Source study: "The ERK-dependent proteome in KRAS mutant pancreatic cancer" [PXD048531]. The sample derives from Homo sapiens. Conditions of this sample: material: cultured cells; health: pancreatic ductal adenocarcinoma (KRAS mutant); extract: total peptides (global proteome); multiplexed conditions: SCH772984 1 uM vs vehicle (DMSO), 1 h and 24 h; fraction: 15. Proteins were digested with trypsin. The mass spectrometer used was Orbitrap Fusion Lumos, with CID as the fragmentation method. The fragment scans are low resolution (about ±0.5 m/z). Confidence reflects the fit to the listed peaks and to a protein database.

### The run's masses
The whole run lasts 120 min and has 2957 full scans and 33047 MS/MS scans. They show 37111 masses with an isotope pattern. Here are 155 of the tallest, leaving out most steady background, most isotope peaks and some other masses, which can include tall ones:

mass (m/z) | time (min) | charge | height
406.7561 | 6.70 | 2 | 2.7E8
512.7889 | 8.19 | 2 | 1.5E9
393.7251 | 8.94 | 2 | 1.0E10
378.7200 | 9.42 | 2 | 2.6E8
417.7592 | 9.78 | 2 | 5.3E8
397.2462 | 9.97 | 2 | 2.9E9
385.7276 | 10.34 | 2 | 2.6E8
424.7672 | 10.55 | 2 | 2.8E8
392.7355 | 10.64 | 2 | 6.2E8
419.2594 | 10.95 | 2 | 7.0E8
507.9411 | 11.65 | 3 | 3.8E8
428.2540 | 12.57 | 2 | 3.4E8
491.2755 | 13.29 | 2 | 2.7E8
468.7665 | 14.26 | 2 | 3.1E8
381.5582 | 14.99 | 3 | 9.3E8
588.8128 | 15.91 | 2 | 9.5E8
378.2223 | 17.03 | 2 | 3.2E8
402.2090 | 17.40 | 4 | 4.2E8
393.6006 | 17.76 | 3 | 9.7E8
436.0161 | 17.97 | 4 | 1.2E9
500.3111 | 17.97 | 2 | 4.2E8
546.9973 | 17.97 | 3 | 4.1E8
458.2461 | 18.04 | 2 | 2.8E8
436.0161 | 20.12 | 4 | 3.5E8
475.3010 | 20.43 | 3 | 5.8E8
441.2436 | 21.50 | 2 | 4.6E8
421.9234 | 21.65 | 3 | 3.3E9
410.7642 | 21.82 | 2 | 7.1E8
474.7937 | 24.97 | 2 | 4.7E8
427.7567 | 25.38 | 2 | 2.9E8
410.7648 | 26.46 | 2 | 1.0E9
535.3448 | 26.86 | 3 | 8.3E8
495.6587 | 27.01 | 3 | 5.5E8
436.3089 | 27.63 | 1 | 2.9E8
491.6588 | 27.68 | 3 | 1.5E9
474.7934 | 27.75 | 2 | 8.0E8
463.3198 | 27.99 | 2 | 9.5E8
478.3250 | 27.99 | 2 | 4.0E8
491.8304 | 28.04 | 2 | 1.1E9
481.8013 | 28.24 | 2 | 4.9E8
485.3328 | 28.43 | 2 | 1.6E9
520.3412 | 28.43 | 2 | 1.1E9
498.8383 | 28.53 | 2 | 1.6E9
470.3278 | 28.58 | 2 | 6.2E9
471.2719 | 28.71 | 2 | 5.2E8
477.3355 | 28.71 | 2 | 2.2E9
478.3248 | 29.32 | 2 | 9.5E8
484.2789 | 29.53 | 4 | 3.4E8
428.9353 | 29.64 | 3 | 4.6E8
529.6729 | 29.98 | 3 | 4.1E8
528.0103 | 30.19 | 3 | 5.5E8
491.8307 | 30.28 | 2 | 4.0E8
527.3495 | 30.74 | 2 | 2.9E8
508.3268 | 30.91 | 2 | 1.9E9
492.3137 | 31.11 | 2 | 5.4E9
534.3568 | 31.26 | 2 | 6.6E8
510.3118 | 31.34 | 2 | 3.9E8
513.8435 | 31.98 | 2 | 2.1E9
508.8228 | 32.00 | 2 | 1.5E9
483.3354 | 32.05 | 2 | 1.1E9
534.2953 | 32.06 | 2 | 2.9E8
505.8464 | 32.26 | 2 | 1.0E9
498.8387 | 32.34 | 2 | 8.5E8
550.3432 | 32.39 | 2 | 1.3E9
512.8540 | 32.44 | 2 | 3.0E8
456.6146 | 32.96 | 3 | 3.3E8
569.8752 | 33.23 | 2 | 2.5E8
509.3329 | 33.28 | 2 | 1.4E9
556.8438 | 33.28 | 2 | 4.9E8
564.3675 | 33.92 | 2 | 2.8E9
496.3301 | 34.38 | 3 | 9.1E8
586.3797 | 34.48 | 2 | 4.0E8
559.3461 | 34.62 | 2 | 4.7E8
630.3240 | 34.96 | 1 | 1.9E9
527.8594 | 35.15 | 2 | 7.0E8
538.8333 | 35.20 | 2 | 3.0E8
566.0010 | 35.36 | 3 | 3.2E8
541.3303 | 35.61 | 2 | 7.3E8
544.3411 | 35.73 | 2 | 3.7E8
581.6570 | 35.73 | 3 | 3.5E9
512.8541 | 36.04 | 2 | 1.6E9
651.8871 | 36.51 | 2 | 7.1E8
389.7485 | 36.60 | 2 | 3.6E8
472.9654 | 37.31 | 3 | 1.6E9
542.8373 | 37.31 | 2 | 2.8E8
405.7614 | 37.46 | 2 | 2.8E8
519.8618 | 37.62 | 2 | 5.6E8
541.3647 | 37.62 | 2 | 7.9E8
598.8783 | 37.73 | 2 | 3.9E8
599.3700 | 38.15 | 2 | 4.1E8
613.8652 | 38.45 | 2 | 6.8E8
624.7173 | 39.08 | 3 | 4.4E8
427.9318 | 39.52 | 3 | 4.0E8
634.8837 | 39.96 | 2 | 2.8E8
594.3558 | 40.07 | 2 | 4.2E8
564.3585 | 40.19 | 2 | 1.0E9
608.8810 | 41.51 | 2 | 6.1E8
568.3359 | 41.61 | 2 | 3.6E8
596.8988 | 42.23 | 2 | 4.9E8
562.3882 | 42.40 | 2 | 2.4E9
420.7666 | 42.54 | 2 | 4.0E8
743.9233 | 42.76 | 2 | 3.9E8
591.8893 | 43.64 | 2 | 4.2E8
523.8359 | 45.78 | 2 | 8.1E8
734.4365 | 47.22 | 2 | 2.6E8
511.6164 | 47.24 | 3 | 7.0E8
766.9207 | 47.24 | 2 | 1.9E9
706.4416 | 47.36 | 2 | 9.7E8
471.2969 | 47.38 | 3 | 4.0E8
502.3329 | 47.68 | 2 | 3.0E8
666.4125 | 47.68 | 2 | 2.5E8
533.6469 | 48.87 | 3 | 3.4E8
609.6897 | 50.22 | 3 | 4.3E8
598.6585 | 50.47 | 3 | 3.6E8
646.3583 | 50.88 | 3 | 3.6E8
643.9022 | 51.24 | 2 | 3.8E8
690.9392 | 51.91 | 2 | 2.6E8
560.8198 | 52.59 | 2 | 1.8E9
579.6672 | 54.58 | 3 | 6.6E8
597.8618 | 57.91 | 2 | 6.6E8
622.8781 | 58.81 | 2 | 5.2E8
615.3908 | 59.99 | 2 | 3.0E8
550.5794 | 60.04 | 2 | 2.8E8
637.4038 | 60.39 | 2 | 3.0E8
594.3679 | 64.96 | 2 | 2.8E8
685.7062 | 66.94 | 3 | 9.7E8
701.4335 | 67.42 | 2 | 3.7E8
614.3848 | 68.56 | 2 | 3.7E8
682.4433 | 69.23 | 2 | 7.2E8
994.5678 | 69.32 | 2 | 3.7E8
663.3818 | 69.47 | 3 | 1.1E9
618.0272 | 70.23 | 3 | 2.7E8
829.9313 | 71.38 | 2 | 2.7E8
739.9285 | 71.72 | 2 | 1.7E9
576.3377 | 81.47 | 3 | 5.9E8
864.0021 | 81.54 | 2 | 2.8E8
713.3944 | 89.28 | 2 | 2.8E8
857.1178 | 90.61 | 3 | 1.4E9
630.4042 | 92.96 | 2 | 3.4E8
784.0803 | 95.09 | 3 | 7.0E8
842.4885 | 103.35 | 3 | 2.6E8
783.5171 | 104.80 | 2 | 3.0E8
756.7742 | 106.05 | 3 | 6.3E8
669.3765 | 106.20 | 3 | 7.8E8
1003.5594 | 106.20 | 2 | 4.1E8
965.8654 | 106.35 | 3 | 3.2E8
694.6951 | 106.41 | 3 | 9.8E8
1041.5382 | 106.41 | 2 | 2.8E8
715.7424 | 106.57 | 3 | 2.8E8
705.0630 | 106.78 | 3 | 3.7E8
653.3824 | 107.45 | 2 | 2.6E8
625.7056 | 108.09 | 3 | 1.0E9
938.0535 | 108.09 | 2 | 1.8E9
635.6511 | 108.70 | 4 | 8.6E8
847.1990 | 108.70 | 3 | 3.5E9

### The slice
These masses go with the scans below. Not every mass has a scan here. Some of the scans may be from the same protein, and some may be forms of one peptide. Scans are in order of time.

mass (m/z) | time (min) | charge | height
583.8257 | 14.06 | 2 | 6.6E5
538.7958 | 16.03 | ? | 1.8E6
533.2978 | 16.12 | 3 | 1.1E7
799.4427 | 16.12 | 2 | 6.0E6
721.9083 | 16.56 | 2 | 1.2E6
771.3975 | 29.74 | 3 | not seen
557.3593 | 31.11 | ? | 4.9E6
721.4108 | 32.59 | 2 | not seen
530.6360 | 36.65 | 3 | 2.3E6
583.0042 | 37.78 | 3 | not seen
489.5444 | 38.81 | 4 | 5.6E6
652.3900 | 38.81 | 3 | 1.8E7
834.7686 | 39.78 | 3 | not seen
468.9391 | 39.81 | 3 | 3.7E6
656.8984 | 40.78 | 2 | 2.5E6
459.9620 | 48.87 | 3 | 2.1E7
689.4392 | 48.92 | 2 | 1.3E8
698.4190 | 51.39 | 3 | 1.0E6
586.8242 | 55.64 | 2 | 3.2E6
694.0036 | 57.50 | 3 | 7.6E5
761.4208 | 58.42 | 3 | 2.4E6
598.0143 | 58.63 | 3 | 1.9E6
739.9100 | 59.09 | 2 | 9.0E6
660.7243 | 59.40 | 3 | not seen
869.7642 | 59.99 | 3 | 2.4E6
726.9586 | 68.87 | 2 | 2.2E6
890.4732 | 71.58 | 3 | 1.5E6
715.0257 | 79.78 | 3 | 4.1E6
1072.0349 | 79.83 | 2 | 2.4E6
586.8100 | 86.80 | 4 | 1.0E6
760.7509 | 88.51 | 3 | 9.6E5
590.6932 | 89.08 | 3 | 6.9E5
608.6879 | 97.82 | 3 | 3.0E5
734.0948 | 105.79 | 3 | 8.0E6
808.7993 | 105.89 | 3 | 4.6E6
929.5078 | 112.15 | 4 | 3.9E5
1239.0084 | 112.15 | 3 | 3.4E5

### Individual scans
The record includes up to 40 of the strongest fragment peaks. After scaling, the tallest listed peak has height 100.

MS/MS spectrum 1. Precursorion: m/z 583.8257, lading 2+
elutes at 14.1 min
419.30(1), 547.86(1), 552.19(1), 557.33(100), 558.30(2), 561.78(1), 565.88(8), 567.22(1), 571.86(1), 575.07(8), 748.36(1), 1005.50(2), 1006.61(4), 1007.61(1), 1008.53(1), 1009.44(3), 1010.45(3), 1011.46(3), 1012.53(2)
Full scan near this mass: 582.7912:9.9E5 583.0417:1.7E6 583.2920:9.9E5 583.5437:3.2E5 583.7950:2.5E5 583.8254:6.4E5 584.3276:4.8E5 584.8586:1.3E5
Best match: [+304.2071]-NTASLNSR (about even)
Fragment matches:
575.07 parent-H2O(2+)

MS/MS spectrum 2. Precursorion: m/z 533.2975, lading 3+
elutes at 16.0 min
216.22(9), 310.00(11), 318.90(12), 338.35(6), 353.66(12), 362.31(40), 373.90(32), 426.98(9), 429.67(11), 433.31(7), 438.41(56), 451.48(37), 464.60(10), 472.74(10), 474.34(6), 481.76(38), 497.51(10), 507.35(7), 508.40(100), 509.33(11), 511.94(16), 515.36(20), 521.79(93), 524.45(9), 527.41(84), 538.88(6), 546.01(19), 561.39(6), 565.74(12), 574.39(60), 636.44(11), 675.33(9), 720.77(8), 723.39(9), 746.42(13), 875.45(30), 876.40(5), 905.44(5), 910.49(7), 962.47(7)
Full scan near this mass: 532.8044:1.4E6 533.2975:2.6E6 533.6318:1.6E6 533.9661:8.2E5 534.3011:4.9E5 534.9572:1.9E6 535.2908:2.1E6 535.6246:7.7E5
Best match: [+304.2071]-QQNAESQGK[+304.2071] (almost certain)
Fragment matches:
318.90 y3(2+)
338.35 b3(2+)
362.31 y4(2+)
373.90 b4(2+)
426.98 y5(2+)
438.41 b5(2+)
451.48 y1
472.74 b6-H2O(2+)
481.76 b6(2+)
508.40 y2
509.33 y2 13C
527.41 parent-H2O(3+)
546.01 b7(2+)
561.39 b2
574.39 b8(2+)
636.44 y3
675.33 b3
723.39 y4
746.42 b4
875.45 b5
876.40 b5 13C
905.44 y6-H2O
962.47 b6

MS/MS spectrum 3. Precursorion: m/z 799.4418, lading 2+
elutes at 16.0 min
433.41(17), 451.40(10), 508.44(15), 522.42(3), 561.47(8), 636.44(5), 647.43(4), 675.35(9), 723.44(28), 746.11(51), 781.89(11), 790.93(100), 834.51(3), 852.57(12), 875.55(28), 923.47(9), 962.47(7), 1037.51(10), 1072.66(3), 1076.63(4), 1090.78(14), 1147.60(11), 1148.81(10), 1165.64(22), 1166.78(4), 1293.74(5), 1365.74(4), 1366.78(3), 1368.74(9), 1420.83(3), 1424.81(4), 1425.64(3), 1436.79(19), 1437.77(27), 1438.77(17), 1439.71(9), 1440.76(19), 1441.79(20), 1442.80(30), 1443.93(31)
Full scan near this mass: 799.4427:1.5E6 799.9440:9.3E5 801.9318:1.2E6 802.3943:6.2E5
Same neutral mass as scan 2, at another charge and at about the same time. Recurring here: scan 2's b3, b4, b5, b6, y1, y2, y3 and y4.
Best match: [+304.2071]-QQNAESQGK[+304.2071] (almost certain)
Fragment matches:
433.41 b1 or y1-H2O
451.40 y1
508.44 y2
561.47 b2
636.44 y3
647.43 a3
675.35 b3
723.44 y4
746.11 b4
790.93 parent-H2O(2+)
834.51 y5-H2O
852.57 y5
875.55 b5
923.47 y6
962.47 b6
1037.51 y7
1072.66 b7-H2O
1090.78 b7
1147.60 b8
1165.64 y8
1166.78 y8 13C

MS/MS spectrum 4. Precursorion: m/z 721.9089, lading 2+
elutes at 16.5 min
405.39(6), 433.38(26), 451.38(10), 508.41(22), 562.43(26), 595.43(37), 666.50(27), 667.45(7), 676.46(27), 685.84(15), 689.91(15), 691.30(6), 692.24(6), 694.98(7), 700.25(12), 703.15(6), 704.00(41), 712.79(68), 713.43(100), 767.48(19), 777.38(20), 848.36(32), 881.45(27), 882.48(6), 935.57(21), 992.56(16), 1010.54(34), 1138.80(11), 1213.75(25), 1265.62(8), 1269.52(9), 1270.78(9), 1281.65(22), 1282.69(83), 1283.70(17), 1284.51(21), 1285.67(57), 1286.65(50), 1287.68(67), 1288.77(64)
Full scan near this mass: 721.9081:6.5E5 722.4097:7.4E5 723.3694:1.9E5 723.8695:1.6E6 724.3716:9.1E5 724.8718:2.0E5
Best match: [+304.2071]-QENTASGK[+304.2071] (almost certain)
Fragment matches:
405.39 a1
433.38 b1
451.38 y1
508.41 y2
562.43 b2
595.43 y3
666.50 y4
667.45 y4 13C
676.46 b3
712.79 parent-H2O(2+)
767.48 y5
777.38 b4
848.36 b5
881.45 y6
882.48 y6 13C
935.57 b6
992.56 b7
1010.54 y7

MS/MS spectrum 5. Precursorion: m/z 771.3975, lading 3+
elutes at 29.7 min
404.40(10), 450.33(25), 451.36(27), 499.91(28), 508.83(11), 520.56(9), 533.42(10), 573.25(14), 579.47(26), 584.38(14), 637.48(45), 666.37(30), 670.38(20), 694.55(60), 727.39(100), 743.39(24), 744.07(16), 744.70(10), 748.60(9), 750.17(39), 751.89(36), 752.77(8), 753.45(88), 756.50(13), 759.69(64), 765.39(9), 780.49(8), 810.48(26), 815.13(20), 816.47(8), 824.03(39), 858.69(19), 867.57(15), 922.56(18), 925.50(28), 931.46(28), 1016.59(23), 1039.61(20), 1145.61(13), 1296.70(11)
Best match: [+304.2071]-HNLM[+15.9949]TVEQNN[+0.9840]GSSQK[+304.2071] (almost certain)
Fragment matches:
451.36 y1
508.83 b6(2+)
520.56 y7(2+)
573.25 b7(2+)
579.47 y2
584.38 y8(2+)
637.48 b8(2+)
666.37 y3
694.55 b9(2+)
751.89 b10(2+)
753.45 y4
765.39 parent-H2O(3+)
780.49 b11(2+)
810.48 y5
815.13 b12-H2O(2+)
816.47 b4
824.03 b12(2+)
867.57 b13(2+)
922.56 b14-H2O(2+)
925.50 y6
931.46 b14(2+)
1016.59 b6
1039.61 y7
1145.61 b7
1296.70 y9

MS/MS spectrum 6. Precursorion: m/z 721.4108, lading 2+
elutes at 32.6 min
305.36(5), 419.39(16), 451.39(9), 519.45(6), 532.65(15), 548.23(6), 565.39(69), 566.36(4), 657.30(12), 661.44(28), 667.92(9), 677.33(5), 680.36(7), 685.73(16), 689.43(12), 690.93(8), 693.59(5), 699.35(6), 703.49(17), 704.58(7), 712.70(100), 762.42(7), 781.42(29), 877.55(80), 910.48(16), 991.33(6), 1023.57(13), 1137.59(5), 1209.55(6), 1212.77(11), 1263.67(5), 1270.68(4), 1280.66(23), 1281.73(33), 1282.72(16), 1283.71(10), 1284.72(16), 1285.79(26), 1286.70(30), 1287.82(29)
Best match: [+304.2071]-NLETDNK[+304.2071] (almost certain)
Fragment matches:
419.39 b1
451.39 y1
565.39 y2
566.36 y2 13C
661.44 b3
680.36 y3
712.70 parent-H2O(2+)
762.42 b4
781.42 y4
877.55 b5
910.48 y5
1023.57 y6

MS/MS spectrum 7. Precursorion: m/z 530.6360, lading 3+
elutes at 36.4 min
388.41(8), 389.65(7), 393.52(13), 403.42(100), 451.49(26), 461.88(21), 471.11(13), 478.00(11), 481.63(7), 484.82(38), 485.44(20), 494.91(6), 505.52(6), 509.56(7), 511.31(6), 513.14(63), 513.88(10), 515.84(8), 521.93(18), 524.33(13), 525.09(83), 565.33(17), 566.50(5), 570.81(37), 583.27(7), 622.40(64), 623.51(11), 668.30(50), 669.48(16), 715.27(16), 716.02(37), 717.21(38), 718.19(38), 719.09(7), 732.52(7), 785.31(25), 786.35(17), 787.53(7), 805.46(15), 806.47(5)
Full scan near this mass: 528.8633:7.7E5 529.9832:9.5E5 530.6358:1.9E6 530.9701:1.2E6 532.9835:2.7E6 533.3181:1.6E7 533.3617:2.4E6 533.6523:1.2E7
Best match: [+304.2071]-SIYHYGNK[+304.2071] (almost certain)
Fragment matches:
393.52 y4(2+)
403.42 b4(2+)
451.49 y1
461.88 y5(2+)
484.82 b5(2+)
505.52 b2
513.14 b6(2+)
565.33 y2
566.50 y2 13C
622.40 y3
623.51 y3 13C
668.30 b3
669.48 b3 13C
785.31 y4
805.46 b4
806.47 b4 13C

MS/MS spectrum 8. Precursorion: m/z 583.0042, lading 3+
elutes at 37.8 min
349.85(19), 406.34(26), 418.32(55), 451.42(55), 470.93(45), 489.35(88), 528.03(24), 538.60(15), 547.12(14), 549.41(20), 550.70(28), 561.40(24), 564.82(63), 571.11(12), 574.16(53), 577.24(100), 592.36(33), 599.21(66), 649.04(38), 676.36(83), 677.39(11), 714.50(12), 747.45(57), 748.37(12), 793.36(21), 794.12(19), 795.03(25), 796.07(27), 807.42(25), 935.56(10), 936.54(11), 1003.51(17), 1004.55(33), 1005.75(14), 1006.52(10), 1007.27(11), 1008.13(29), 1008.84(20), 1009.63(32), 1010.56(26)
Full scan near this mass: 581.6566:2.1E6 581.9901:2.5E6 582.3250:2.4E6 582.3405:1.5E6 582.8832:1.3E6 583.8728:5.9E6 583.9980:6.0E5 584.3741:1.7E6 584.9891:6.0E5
Best match: [+304.2071]-QQHLENELK[+304.2071] (almost certain)
Fragment matches:
349.85 b3(2+)
406.34 b4(2+)
451.42 y1
470.93 b5(2+)
528.03 b6(2+)
561.40 b2
577.24 parent-H2O(3+)
592.36 b7(2+)
649.04 b8(2+)
807.42 y4
936.54 y5

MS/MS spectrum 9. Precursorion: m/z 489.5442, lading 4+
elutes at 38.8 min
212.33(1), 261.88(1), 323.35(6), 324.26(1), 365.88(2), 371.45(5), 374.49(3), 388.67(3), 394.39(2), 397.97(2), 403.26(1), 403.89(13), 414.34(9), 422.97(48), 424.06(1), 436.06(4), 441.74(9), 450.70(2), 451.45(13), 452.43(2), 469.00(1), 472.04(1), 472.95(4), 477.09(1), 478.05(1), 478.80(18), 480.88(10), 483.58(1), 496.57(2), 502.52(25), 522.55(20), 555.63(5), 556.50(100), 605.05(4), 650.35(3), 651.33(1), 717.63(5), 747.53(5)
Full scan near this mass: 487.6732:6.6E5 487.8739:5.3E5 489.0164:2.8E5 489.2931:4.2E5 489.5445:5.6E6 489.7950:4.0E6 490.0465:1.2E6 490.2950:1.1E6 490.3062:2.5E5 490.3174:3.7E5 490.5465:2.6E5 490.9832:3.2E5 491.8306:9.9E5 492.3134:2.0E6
Best match: [+304.2071]-K[+304.2071]MDQPPQAK[+304.2071] (almost certain)
Fragment matches:
374.49 y4(2+)
422.97 y5(2+)
451.45 y1
452.43 y1 13C
522.55 y2
556.50 b4(2+)
605.05 b5(2+)
650.35 y3
651.33 y3 13C
717.63 b7(2+)
747.53 y4

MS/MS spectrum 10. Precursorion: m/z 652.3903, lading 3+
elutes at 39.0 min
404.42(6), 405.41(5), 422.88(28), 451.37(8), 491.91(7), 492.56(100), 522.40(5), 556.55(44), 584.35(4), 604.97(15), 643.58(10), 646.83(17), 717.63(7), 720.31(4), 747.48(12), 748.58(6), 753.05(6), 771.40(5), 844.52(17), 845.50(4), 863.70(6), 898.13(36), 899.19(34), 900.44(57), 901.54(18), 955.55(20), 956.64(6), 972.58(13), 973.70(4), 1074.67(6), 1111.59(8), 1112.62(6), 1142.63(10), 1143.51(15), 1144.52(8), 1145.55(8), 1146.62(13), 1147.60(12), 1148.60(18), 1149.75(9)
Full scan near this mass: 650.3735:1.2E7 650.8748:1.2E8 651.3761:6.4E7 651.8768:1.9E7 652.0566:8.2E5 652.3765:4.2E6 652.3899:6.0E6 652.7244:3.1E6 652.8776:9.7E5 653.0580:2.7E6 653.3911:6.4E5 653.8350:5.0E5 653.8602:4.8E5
The same neutral mass as scan 9, in a different charge state and at about the same time. The peaks in common include scan 9's b4(2+), b5(2+), b7(2+), y1, y2, y4 and y5(2+).
Best match: [+304.2071]-K[+304.2071]MDQPPQAK[+304.2071] (almost certain)
Fragment matches:
422.88 y5(2+)
451.37 y1
492.56 b3(2+)
522.40 y2
556.55 b4(2+)
604.97 b5(2+)
717.63 b7(2+)
747.48 y4
748.58 y4 13C
753.05 b8(2+)
844.52 y5
845.50 y5 13C
955.55 a3 or y6-NH3
972.58 y6
973.70 y6 13C
1111.59 b4
1112.62 b4 13C

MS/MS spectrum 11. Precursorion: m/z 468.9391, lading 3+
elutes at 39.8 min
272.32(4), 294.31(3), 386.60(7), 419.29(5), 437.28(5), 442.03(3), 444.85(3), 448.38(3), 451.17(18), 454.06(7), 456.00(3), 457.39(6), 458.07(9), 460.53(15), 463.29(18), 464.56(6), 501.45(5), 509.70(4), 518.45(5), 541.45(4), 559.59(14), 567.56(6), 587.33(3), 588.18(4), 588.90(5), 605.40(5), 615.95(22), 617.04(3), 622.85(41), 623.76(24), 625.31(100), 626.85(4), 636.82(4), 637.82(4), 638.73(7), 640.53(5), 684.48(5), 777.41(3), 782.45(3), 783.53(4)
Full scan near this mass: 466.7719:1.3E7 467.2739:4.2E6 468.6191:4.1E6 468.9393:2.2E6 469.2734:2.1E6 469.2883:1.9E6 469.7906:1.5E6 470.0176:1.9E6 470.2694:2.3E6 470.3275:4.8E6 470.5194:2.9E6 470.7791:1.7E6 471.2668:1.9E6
Best match: [+304.2071]-NVSVSWRPR (highly likely)
Fragment matches:
272.32 y2
419.29 b1
463.29 parent-H2O(3+)
518.45 b2
587.33 b3-H2O
605.40 b3
615.95 b8(2+)

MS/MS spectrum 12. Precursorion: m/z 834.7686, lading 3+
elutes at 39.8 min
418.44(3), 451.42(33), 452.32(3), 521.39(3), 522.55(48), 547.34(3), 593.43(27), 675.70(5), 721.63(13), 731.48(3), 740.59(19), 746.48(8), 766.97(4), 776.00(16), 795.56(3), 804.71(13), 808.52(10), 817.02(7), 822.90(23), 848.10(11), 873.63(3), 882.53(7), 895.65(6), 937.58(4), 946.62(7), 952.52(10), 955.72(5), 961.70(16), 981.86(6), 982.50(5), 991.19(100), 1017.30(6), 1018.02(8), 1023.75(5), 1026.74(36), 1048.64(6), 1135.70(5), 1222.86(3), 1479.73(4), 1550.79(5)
Best match: [+304.2071]-LEQASGASSSQEAGSSQAAK[+304.2071] (almost certain)
Fragment matches:
418.44 b1
451.42 y1
452.32 y1 13C
522.55 y2
547.34 b2
593.43 y3
721.63 y4
731.48 b12-H2O(2+)
740.59 b12(2+)
746.48 b4
766.97 b13-H2O(2+)
776.00 b13(2+)
795.56 b14-H2O(2+)
804.71 b14(2+)
808.52 y5
848.10 b15(2+)
873.63 b6-NH3
882.53 b16-H2O(2+)
895.65 y6
946.62 b17-H2O(2+)
952.52 y7
955.72 b17(2+)
961.70 b7
991.19 b18(2+)
1023.75 y8
1026.74 b19(2+)
1048.64 b8
1222.86 b10
1479.73 b12
1550.79 b13

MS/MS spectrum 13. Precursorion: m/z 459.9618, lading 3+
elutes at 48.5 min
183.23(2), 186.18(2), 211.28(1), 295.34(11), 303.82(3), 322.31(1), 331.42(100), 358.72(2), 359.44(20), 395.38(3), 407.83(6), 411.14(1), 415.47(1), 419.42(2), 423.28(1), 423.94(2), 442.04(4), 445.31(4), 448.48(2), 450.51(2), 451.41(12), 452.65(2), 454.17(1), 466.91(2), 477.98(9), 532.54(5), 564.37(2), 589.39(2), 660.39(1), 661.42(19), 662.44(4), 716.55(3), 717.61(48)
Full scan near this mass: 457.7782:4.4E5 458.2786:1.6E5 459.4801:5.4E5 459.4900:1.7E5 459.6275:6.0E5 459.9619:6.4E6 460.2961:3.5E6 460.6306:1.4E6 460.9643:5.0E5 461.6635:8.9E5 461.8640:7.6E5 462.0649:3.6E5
Best match: [+304.2071]-NLGQPIK[+304.2071] (almost certain)
Fragment matches:
295.34 b3(2+)
331.42 y3(2+)
359.44 b4(2+)
395.38 y4(2+)
407.83 b5(2+)
419.42 b1
451.41 y1
532.54 b2
589.39 b3
661.42 y3
662.44 y3 13C
717.61 b4

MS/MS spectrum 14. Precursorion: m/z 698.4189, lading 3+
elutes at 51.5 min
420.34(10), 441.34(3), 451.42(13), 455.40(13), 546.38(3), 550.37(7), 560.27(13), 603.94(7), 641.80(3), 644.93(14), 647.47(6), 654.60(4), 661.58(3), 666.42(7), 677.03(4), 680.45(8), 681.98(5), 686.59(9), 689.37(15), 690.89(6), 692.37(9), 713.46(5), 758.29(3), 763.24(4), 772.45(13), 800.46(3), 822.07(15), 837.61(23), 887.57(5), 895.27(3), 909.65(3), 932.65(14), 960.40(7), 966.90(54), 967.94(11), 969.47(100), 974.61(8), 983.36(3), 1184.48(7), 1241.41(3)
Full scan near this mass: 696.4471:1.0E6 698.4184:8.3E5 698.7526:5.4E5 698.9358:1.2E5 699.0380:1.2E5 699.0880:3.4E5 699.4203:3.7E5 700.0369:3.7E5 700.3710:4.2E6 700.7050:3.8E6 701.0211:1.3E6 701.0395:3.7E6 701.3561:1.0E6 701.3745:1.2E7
Best match: [+304.2071]-N[+0.9840]GK[+304.2071]PISSSYVK[+304.2071] (almost certain)
Fragment matches:
420.34 b1
451.42 y1
455.40 b3(2+)
550.37 y2
560.27 b5(2+)
603.94 b6(2+)
647.47 b7(2+)
681.98 b8-H2O(2+)
690.89 b8(2+)
692.37 parent-H2O(3+)
713.46 y3
772.45 b9(2+)
800.46 y4
822.07 b10(2+)
837.61 y10(2+)
887.57 y5
909.65 b3
974.61 y6

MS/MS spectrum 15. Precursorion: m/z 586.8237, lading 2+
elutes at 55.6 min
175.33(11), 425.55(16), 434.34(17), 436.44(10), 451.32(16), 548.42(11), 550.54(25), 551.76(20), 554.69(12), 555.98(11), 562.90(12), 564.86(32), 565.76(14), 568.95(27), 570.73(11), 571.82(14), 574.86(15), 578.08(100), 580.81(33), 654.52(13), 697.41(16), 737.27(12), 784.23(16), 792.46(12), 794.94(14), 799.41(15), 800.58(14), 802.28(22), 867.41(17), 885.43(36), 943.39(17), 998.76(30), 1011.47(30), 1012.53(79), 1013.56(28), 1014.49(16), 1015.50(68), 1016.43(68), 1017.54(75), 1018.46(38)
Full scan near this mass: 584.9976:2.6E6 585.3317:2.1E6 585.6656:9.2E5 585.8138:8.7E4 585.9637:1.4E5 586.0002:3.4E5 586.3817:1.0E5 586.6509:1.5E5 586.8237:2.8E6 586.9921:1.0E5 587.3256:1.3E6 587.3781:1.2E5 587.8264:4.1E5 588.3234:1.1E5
Best match: [+304.2071]-MNFSTLR (almost certain)
Fragment matches:
175.33 y1
436.44 b1
550.54 b2
578.08 parent-H2O(2+)
697.41 b3
737.27 y6
867.41 b5-H2O
885.43 b5
998.76 b6

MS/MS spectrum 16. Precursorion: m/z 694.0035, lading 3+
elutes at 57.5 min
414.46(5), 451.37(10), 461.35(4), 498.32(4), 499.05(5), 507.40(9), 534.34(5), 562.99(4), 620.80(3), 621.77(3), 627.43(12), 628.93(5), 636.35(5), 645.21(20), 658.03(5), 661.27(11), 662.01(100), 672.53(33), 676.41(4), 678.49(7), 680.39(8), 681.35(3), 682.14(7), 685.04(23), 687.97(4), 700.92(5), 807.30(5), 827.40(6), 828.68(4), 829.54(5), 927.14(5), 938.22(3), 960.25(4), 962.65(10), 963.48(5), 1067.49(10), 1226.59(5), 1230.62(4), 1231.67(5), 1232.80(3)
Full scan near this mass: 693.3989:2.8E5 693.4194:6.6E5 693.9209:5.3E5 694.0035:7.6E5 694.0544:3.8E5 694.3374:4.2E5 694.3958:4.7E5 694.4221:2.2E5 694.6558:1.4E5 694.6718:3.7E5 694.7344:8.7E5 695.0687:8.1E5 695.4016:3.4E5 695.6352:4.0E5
Best match: [+304.2071]-STNEAMEWM[+15.9949]NN[+0.9840]K[+304.2071] (about even) / [+304.2071]-STNEAMEWM[+15.9949]N[+0.9840]NK[+304.2071] (about even)
Too few site-determining ions to place the modification firmly.
Fragment matches under the best match:
451.37 y1
507.40 y5(2+)
534.34 b7(2+)
627.43 b8(2+)
672.53 y8(2+)
680.39 y3
681.35 y3 13C
700.92 b9(2+)
827.40 y4
1067.49 b7

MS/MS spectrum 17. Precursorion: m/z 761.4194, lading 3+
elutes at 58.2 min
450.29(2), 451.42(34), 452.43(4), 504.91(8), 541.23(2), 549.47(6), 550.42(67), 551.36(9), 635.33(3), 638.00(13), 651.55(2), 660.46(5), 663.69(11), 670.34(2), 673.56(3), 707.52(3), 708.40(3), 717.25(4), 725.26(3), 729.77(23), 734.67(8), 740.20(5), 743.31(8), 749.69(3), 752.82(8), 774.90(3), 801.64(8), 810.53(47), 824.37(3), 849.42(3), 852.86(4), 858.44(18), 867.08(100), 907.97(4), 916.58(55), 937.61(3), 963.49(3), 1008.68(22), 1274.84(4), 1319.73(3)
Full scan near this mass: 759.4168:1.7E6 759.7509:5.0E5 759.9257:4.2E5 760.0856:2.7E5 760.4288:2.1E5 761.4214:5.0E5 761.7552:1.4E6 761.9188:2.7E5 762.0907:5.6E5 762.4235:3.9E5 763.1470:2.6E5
Best match: [+304.2071]-TTQTSNAPDVNDAIVK[+304.2071] (almost certain)
Fragment matches:
451.42 y1
452.43 y1 13C
504.91 b7(2+)
550.42 y2
551.36 y2 13C
635.33 b3
638.00 y9(2+)
651.55 b10-H2O(2+)
660.46 b10(2+)
663.69 y3
673.56 y10(2+)
734.67 y4
774.90 b12(2+)
801.64 b13-H2O(2+)
810.53 b13(2+)
867.08 b14(2+)
916.58 b15(2+)
937.61 b6
963.49 y6
1008.68 b7
1274.84 y9
1319.73 b10

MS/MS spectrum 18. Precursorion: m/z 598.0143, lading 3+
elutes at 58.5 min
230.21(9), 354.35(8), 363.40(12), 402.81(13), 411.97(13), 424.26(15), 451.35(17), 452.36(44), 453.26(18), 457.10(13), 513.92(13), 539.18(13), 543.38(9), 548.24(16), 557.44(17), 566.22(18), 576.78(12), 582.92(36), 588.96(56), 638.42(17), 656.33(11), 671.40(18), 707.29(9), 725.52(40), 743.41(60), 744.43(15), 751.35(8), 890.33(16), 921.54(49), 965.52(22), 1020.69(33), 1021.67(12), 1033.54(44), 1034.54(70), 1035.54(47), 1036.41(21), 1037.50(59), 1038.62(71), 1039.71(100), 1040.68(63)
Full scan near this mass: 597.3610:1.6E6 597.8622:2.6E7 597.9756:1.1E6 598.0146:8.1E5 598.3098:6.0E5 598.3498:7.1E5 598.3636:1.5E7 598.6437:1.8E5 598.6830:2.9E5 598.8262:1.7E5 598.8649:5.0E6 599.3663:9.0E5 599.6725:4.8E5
Best match: [+304.2071]-THPIC[+57.0215]LSLDK[+304.2071] (almost certain)
Fragment matches:
451.35 y1
457.10 b5(2+) or y9-H2O(3+)
513.92 b6(2+)
543.38 b2
548.24 b7-H2O(2+) or y2-H2O
557.44 b7(2+)
566.22 y2
576.78 y7(2+)
671.40 b9(2+)
1039.71 y6
1040.68 y6 13C

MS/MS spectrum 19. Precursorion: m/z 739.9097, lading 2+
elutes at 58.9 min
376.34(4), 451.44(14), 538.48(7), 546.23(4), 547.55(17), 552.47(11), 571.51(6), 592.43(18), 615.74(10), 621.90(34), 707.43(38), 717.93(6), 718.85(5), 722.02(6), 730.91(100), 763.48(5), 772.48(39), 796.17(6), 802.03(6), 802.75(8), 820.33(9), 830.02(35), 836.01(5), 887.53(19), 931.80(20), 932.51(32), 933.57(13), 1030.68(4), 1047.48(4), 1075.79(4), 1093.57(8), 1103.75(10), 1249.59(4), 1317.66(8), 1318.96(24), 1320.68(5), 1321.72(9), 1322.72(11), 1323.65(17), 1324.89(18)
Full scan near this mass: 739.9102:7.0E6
Best match: [+304.2071]-ATDDLINVTGR (almost certain)
Fragment matches:
376.34 b1
546.23 y5
552.47 y10(2+)
592.43 b3
707.43 b4
730.91 parent-H2O(2+)
772.48 y7
820.33 b5
887.53 y8
933.57 b6
1030.68 b7-NH3
1047.48 b7
1103.75 y10

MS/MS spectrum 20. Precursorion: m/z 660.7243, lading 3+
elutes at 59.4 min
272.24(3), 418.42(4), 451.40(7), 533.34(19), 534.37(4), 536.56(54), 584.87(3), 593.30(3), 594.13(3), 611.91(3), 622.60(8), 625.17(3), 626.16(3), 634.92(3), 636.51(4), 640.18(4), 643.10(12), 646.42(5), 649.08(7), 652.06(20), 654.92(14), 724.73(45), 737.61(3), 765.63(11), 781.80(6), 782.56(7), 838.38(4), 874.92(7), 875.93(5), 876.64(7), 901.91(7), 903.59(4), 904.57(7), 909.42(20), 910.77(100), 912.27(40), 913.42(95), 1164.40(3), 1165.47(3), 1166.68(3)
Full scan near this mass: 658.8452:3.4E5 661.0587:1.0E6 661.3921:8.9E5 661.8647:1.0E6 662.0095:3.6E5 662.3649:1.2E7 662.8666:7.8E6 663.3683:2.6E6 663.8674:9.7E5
Best match: [+304.2071]-LDGFGDSTK[+304.2071]K[+304.2071] (almost certain)
Fragment matches:
418.42 b1
451.40 y1
533.34 b2
534.37 b2 13C
536.56 y4(2+)
622.60 y6(2+)
654.92 parent-H2O(3+)
724.73 y8(2+)
737.61 b4
765.63 b9(2+)
909.42 b6

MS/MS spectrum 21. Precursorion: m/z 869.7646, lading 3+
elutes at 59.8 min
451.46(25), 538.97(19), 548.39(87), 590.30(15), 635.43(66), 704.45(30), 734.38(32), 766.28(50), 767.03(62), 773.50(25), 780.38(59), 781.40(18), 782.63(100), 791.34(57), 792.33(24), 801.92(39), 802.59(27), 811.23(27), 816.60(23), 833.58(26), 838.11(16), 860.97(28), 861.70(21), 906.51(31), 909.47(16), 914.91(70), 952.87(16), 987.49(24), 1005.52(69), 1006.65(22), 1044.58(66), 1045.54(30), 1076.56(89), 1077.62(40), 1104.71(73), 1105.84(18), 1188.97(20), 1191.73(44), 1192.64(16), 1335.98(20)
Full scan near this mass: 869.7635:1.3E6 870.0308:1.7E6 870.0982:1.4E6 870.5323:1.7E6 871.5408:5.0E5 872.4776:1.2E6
Best match: [+304.2071]-TGSETPQAPM[+15.9949]SGVGPVSGGPGGFGR (highly likely)
Fragment matches:
538.97 b8(2+)
590.30 y6
704.45 y8
766.28 y17(2+)
780.38 b5
781.40 b5 13C
782.63 b13(2+)
791.34 y9
792.33 y9 13C
801.92 y18(2+)
811.23 b14(2+)
914.91 y20(2+)
952.87 b17(2+)
987.49 y11
1005.52 b7
1006.65 b7 13C
1044.58 y12
1045.54 y12 13C
1076.56 b8
1077.62 b8 13C
1188.97 b23(2+)

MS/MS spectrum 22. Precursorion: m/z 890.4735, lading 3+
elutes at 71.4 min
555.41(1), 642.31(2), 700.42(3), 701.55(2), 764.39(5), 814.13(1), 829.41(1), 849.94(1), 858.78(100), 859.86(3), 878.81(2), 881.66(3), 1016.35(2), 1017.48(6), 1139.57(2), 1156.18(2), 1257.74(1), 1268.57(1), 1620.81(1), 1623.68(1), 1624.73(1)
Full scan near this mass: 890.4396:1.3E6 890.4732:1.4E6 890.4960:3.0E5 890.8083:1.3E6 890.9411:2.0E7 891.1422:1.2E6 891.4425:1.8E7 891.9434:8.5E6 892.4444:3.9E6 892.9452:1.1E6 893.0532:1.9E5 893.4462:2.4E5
Best match: [+304.2071]-AEAGPVTLGTTVDTTHLENVSPR (about even)
Fragment matches:
829.41 b6
1268.57 y11

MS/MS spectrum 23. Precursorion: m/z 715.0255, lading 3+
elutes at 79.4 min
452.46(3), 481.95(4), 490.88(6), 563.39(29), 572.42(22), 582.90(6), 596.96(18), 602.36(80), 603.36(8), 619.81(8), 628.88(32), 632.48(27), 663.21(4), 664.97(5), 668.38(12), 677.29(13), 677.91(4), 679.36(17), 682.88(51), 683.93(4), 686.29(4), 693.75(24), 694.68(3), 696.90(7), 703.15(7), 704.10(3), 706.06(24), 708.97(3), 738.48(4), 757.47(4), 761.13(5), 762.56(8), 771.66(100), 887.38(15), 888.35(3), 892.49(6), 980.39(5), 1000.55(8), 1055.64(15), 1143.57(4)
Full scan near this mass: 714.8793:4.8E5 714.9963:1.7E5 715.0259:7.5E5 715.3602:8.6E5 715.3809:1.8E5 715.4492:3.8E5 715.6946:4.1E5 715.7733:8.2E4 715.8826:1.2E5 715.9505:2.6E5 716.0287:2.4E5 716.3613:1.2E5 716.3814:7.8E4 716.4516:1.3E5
Best match: [+304.2071]-FSEPNTYIDGLPSQDR (highly likely)
Fragment matches:
452.46 b1
572.42 b7(2+)
602.36 y5
603.36 y5 13C
619.81 b8-H2O(2+)
628.88 b8(2+)
668.38 b3
677.29 b9-H2O(2+)
686.29 b9(2+)
706.06 b10-H2O(2+)
738.48 y13(2+)
762.56 b11-H2O(2+)
771.66 b11(2+)
887.38 y8
888.35 y8 13C
980.39 b6
1000.55 y9
1143.57 b7

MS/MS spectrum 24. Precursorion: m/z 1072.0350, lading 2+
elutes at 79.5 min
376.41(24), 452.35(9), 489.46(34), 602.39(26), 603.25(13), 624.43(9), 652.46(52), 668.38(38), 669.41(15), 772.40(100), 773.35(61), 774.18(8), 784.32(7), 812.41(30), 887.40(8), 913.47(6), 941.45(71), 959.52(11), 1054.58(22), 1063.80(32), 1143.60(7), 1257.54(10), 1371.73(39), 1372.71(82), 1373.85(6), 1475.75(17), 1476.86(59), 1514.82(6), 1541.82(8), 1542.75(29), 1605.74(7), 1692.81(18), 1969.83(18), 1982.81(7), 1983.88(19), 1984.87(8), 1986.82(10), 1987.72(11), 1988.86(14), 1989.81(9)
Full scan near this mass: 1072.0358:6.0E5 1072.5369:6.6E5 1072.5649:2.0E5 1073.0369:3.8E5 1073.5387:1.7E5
The same neutral mass as scan 23, at another charge and at about the same time. Recurring here: scan 23's b1, b3, b7, y5 and y8.
Best match: [+304.2071]-FSEPNTYIDGLPSQDR (highly likely)
Fragment matches:
452.35 b1
602.39 y5
603.25 y5 13C
668.38 b3
669.41 b3 13C
772.40 y7
773.35 y7 13C
887.40 y8
1143.60 b7
1371.73 b9
1475.75 y13
1541.82 b11

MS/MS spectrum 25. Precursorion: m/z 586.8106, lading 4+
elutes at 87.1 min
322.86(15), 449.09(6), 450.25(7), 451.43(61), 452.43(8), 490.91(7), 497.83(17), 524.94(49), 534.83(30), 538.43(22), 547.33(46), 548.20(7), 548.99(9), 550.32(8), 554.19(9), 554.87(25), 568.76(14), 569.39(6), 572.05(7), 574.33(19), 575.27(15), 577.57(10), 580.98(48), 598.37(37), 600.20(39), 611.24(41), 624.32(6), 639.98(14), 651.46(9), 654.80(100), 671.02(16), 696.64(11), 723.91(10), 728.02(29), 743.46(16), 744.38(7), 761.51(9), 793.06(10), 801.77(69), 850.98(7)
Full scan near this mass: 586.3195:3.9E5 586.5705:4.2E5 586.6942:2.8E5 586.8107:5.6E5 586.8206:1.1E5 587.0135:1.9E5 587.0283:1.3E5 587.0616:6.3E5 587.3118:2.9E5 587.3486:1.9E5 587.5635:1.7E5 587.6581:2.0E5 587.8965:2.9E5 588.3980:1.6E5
Best match: [+304.2071]-EIPVFNFTIHEIHC[+57.0215]QR (highly likely)
Fragment matches:
534.83 y12(3+)
547.33 b2
548.20 b2 13C
600.20 y4
671.02 y10(2+)
728.02 y11(2+)
743.46 b4
744.38 b4 13C
801.77 y12(2+)
850.98 y13(2+)

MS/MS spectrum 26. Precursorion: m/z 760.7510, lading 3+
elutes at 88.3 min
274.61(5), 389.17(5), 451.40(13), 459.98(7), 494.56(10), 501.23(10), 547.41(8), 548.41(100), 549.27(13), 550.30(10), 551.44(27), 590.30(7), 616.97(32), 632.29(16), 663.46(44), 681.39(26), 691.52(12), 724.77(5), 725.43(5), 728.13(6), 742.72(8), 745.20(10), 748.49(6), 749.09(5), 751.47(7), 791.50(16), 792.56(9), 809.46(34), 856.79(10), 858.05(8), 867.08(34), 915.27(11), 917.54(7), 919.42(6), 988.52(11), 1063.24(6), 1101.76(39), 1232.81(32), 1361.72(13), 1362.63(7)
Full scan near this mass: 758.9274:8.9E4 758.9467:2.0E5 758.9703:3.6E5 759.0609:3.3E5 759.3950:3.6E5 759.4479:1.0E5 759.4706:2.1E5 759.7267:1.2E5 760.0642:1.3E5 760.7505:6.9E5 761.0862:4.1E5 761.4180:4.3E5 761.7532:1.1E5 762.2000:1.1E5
Best match: [+304.2071]-LLEQEALMEQQDPK[+304.2071] (almost certain)
Fragment matches:
274.61 y2(2+)
451.40 y1
548.41 y2
549.27 y2 13C
551.44 b7(2+)
590.30 y7(2+)
616.97 b8(2+)
663.46 y3
681.39 b9(2+)
745.20 b10(2+)
791.50 y4
792.56 y4 13C
809.46 b11(2+)
858.05 b12-H2O(2+)
867.08 b12(2+)
915.27 b13(2+)
917.54 b5
919.42 y5
988.52 b6
1101.76 b7
1232.81 b8
1361.72 b9
1362.63 b9 13C

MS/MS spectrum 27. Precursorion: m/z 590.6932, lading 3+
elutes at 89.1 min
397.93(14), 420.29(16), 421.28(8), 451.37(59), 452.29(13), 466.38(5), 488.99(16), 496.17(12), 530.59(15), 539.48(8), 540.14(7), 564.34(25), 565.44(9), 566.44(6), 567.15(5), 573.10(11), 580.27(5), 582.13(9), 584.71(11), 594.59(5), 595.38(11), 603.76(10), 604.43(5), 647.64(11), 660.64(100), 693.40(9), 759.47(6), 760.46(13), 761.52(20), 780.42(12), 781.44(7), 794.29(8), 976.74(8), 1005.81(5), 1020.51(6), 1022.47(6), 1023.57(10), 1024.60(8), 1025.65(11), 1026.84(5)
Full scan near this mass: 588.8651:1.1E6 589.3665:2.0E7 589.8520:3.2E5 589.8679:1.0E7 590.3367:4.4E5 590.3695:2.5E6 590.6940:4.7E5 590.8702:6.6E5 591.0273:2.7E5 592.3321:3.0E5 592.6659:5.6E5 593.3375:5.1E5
Best match: [+304.2071]-AVAFSPVTELK[+304.2071] (almost certain)
Fragment matches:
397.93 y4(2+)
451.37 y1
452.29 y1 13C
488.99 b7(2+)
496.17 y6(2+)
564.34 y2
565.44 y2 13C
584.71 parent-H2O(3+)
603.76 b9(2+) or y8-H2O(2+)
660.64 b10(2+)
693.40 y3 or b4
780.42 b5
781.44 b5 13C

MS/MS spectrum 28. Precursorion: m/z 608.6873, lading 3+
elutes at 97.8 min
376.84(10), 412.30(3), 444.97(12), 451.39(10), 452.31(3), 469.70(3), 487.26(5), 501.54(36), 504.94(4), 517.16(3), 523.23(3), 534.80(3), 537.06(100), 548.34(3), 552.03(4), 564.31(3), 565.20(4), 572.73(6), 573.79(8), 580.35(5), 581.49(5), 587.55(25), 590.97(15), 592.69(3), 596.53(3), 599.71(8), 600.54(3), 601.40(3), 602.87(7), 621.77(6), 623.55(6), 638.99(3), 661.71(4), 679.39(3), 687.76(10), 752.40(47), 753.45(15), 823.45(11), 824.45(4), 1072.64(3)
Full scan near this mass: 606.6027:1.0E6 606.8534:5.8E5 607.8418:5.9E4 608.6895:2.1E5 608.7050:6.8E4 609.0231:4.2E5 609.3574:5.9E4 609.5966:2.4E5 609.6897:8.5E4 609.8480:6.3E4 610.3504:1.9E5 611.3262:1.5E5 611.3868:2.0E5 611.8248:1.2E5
Best match: [+304.2071]-WLM[+15.9949]HLAPGFK[+304.2071] (highly likely)
Fragment matches:
376.84 y4(2+)
412.30 y5(2+)
444.97 b4(2+)
451.39 y1
452.31 y1 13C
501.54 b5(2+)
537.06 b6(2+)
580.35 y2-H2O
687.76 b9(2+)
752.40 y4
753.45 y4 13C
823.45 y5
824.45 y5 13C
1072.64 b6

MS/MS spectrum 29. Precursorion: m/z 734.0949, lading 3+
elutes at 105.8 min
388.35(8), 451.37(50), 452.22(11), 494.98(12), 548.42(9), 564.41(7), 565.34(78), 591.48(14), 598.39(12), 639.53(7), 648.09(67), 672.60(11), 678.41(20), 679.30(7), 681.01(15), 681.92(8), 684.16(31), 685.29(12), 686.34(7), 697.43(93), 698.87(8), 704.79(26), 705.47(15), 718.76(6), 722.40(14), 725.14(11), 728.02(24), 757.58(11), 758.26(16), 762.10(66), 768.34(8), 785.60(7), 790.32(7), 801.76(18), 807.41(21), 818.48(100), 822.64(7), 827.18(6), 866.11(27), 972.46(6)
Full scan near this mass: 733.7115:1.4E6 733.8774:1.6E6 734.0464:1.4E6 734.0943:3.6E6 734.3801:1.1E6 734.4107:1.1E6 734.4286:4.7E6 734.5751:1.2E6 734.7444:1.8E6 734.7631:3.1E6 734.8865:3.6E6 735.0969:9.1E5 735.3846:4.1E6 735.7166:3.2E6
Best match: [+304.2071]-SSLLPTDYLVEINK[+304.2071] (highly likely)
Fragment matches:
451.37 y1
452.22 y1 13C
564.41 a3
565.34 y2
591.48 b8(2+)
648.09 b9(2+)
678.41 y3
679.30 y3 13C
697.43 b10(2+)
705.47 b4
728.02 parent-H2O(3+)
762.10 b11(2+)
807.41 y4
818.48 b12(2+)

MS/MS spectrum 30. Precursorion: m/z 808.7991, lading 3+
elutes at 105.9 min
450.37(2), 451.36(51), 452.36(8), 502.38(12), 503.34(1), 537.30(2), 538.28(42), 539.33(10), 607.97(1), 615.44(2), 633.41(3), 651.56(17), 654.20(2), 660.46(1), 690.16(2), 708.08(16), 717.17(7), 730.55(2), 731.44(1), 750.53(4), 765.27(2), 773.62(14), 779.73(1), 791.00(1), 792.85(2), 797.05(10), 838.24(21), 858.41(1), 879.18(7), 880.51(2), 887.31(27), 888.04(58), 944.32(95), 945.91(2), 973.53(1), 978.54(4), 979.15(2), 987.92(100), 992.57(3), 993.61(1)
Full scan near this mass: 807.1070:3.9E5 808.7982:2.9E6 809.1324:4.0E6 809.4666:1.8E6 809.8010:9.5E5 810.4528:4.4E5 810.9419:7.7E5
Best match: [+304.2071]-PQSIQESTGSIIEVLSK[+304.2071] (almost certain)
Fragment matches:
451.36 y1
452.36 y1 13C
502.38 a2
538.28 y2
539.33 y2 13C
633.41 y3-H2O
651.56 y3 or b10-H2O(2+)
708.08 b11-H2O(2+)
717.17 b11(2+)
750.53 y4
773.62 b12(2+)
838.24 b13(2+)
887.31 b14(2+)
944.32 b15(2+)
978.54 b16-H2O(2+)
987.92 b16(2+)
992.57 y6
993.61 y6 13C

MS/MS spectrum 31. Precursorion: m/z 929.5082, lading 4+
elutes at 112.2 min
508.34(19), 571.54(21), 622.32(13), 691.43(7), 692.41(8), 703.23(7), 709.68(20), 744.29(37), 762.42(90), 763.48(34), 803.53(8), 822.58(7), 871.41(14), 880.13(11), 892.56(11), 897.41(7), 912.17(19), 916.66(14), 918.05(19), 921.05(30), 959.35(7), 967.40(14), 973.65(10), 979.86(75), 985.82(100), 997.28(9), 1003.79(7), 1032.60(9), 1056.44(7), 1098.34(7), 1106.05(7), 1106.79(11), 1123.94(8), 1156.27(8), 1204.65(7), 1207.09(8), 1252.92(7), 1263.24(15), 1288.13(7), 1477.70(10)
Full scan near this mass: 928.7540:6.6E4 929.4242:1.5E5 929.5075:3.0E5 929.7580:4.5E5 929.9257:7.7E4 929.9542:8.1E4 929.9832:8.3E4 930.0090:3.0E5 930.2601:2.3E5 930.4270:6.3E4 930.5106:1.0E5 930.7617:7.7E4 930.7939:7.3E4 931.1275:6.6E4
Best match: [+304.2071]-VGETAPPNAYTVTDLVEYSIVIQQLSNGK[+304.2071] (highly likely)
Fragment matches:
508.34 y2
571.54 b9(2+)
622.32 y3
692.41 y4-NH3
709.68 y4
744.29 b5-H2O
762.42 b5
763.48 b5 13C
803.53 b13(2+)
822.58 y5
967.40 b16(2+)
1106.05 y17(2+)
1288.13 y20(2+)
1477.70 y24(2+)

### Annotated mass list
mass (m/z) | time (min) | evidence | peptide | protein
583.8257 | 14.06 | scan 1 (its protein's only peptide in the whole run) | [+304.2071]-NTASLNSR (uncertain) | KRIT1, if the peptide is right (rests on one peptide)
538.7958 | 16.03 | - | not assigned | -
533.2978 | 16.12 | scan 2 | [+304.2071]-QQNAESQGK[+304.2071] | AFAP1L2
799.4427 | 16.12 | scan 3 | [+304.2071]-QQNAESQGK[+304.2071] | AFAP1L2
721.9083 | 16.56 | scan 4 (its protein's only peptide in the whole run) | [+304.2071]-QENTASGK[+304.2071] | MYBL1 (rests on one peptide)
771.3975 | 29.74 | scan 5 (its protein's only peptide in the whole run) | [+304.2071]-HNLM[+15.9949]TVEQNN[+0.9840]GSSQK[+304.2071] | PRP4K (rests on one peptide)
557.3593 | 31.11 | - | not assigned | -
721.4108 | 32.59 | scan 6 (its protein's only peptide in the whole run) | [+304.2071]-NLETDNK[+304.2071] | RMI1 (rests on one peptide)
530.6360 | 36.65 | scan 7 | [+304.2071]-SIYHYGNK[+304.2071] | DBR1
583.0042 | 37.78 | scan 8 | [+304.2071]-QQHLENELK[+304.2071] | UTRN
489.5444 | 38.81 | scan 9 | [+304.2071]-K[+304.2071]MDQPPQAK[+304.2071] | HSPA4
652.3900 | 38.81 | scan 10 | [+304.2071]-K[+304.2071]MDQPPQAK[+304.2071] | HSPA4
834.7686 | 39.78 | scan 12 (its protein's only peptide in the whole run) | [+304.2071]-LEQASGASSSQEAGSSQAAK[+304.2071] | TSEN34 (rests on one peptide)
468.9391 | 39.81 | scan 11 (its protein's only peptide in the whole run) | [+304.2071]-NVSVSWRPR | KTI12 (rests on one peptide)
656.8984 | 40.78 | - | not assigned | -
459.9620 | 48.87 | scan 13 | [+304.2071]-NLGQPIK[+304.2071] | HSPA4
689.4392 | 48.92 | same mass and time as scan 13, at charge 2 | [+304.2071]-NLGQPIK[+304.2071] | HSPA4
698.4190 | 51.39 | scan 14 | [+304.2071]-N[+0.9840]GK[+304.2071]PISSSYVK[+304.2071] | PFKL
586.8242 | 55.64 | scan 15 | [+304.2071]-MNFSTLR | POMP
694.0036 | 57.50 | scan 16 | [+304.2071]-STNEAMEWM[+15.9949]NN[+0.9840]K[+304.2071] (site uncertain) | HSPA4
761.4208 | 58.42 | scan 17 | [+304.2071]-TTQTSNAPDVNDAIVK[+304.2071] | BLTP3B
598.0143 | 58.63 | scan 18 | [+304.2071]-THPIC[+57.0215]LSLDK[+304.2071] | BLTP3B
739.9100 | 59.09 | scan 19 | [+304.2071]-ATDDLINVTGR | DBR1
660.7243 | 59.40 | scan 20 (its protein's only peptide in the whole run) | [+304.2071]-LDGFGDSTK[+304.2071]K[+304.2071] | ZWILCH (rests on one peptide)
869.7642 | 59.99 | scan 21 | [+304.2071]-TGSETPQAPM[+15.9949]SGVGPVSGGPGGFGR | PSPC1
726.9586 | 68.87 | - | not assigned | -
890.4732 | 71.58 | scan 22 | [+304.2071]-AEAGPVTLGTTVDTTHLENVSPR (uncertain) | AFAP1L2, if the peptide is right
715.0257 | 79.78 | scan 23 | [+304.2071]-FSEPNTYIDGLPSQDR | AFAP1L2
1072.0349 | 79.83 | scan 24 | [+304.2071]-FSEPNTYIDGLPSQDR | AFAP1L2
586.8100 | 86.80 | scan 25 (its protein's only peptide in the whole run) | [+304.2071]-EIPVFNFTIHEIHC[+57.0215]QR | TRAFD1 (rests on one peptide)
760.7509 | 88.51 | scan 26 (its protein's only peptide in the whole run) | [+304.2071]-LLEQEALMEQQDPK[+304.2071] | FMNL2 (rests on one peptide)
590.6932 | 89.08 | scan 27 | [+304.2071]-AVAFSPVTELK[+304.2071] | PFKL
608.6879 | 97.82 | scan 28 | [+304.2071]-WLM[+15.9949]HLAPGFK[+304.2071] | C11orf68
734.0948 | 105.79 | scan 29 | [+304.2071]-SSLLPTDYLVEINK[+304.2071] | UTRN
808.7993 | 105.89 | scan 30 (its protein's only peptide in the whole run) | [+304.2071]-PQSIQESTGSIIEVLSK[+304.2071] | HSD17B4 (rests on one peptide)
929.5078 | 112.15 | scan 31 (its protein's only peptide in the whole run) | [+304.2071]-VGETAPPNAYTVTDLVEYSIVIQQLSNGK[+304.2071] | DDOST (rests on one peptide)
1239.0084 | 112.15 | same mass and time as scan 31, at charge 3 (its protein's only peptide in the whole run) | [+304.2071]-VGETAPPNAYTVTDLVEYSIVIQQLSNGK[+304.2071] | DDOST (rests on one peptide)

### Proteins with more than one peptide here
- Scans 2, 3, 23 and 24: 2 peptides of Actin filament-associated protein 1-like 2 (AFAP1L2, Q8N4X5). These scans cover residues 65-73 and 483-498 of its 818 residues. Scan 22 may belong here too.
- Scans 7 and 19: 2 peptides of Lariat debranching enzyme (DBR1, Q9UK59). These scans cover residues 179-186 and 291-301 of its 544 residues.
- Scans 8 and 29: 2 peptides of Utrophin (UTRN, P46939). These scans cover residues 897-905 and 1865-1878 of its 3433 residues.
- Scans 9, 10, 13 and 16: 3 peptides of Heat shock 70 kDa protein 4 (HSPA4, P34932). These scans cover residues 560-568, 680-686 and 737-748 of its 840 residues.
- Scans 14 and 27: 2 peptides of ATP-dependent 6-phosphofructokinase, liver type (PFKL, P17858). These scans cover residues 270-280 and 716-726 of its 780 residues.
- Scans 17 and 18: 2 peptides of Bridge-like lipid transfer protein family member 3B (BLTP3B, A0JNW5). These scans cover residues 77-86 and 293-308 of its 1464 residues.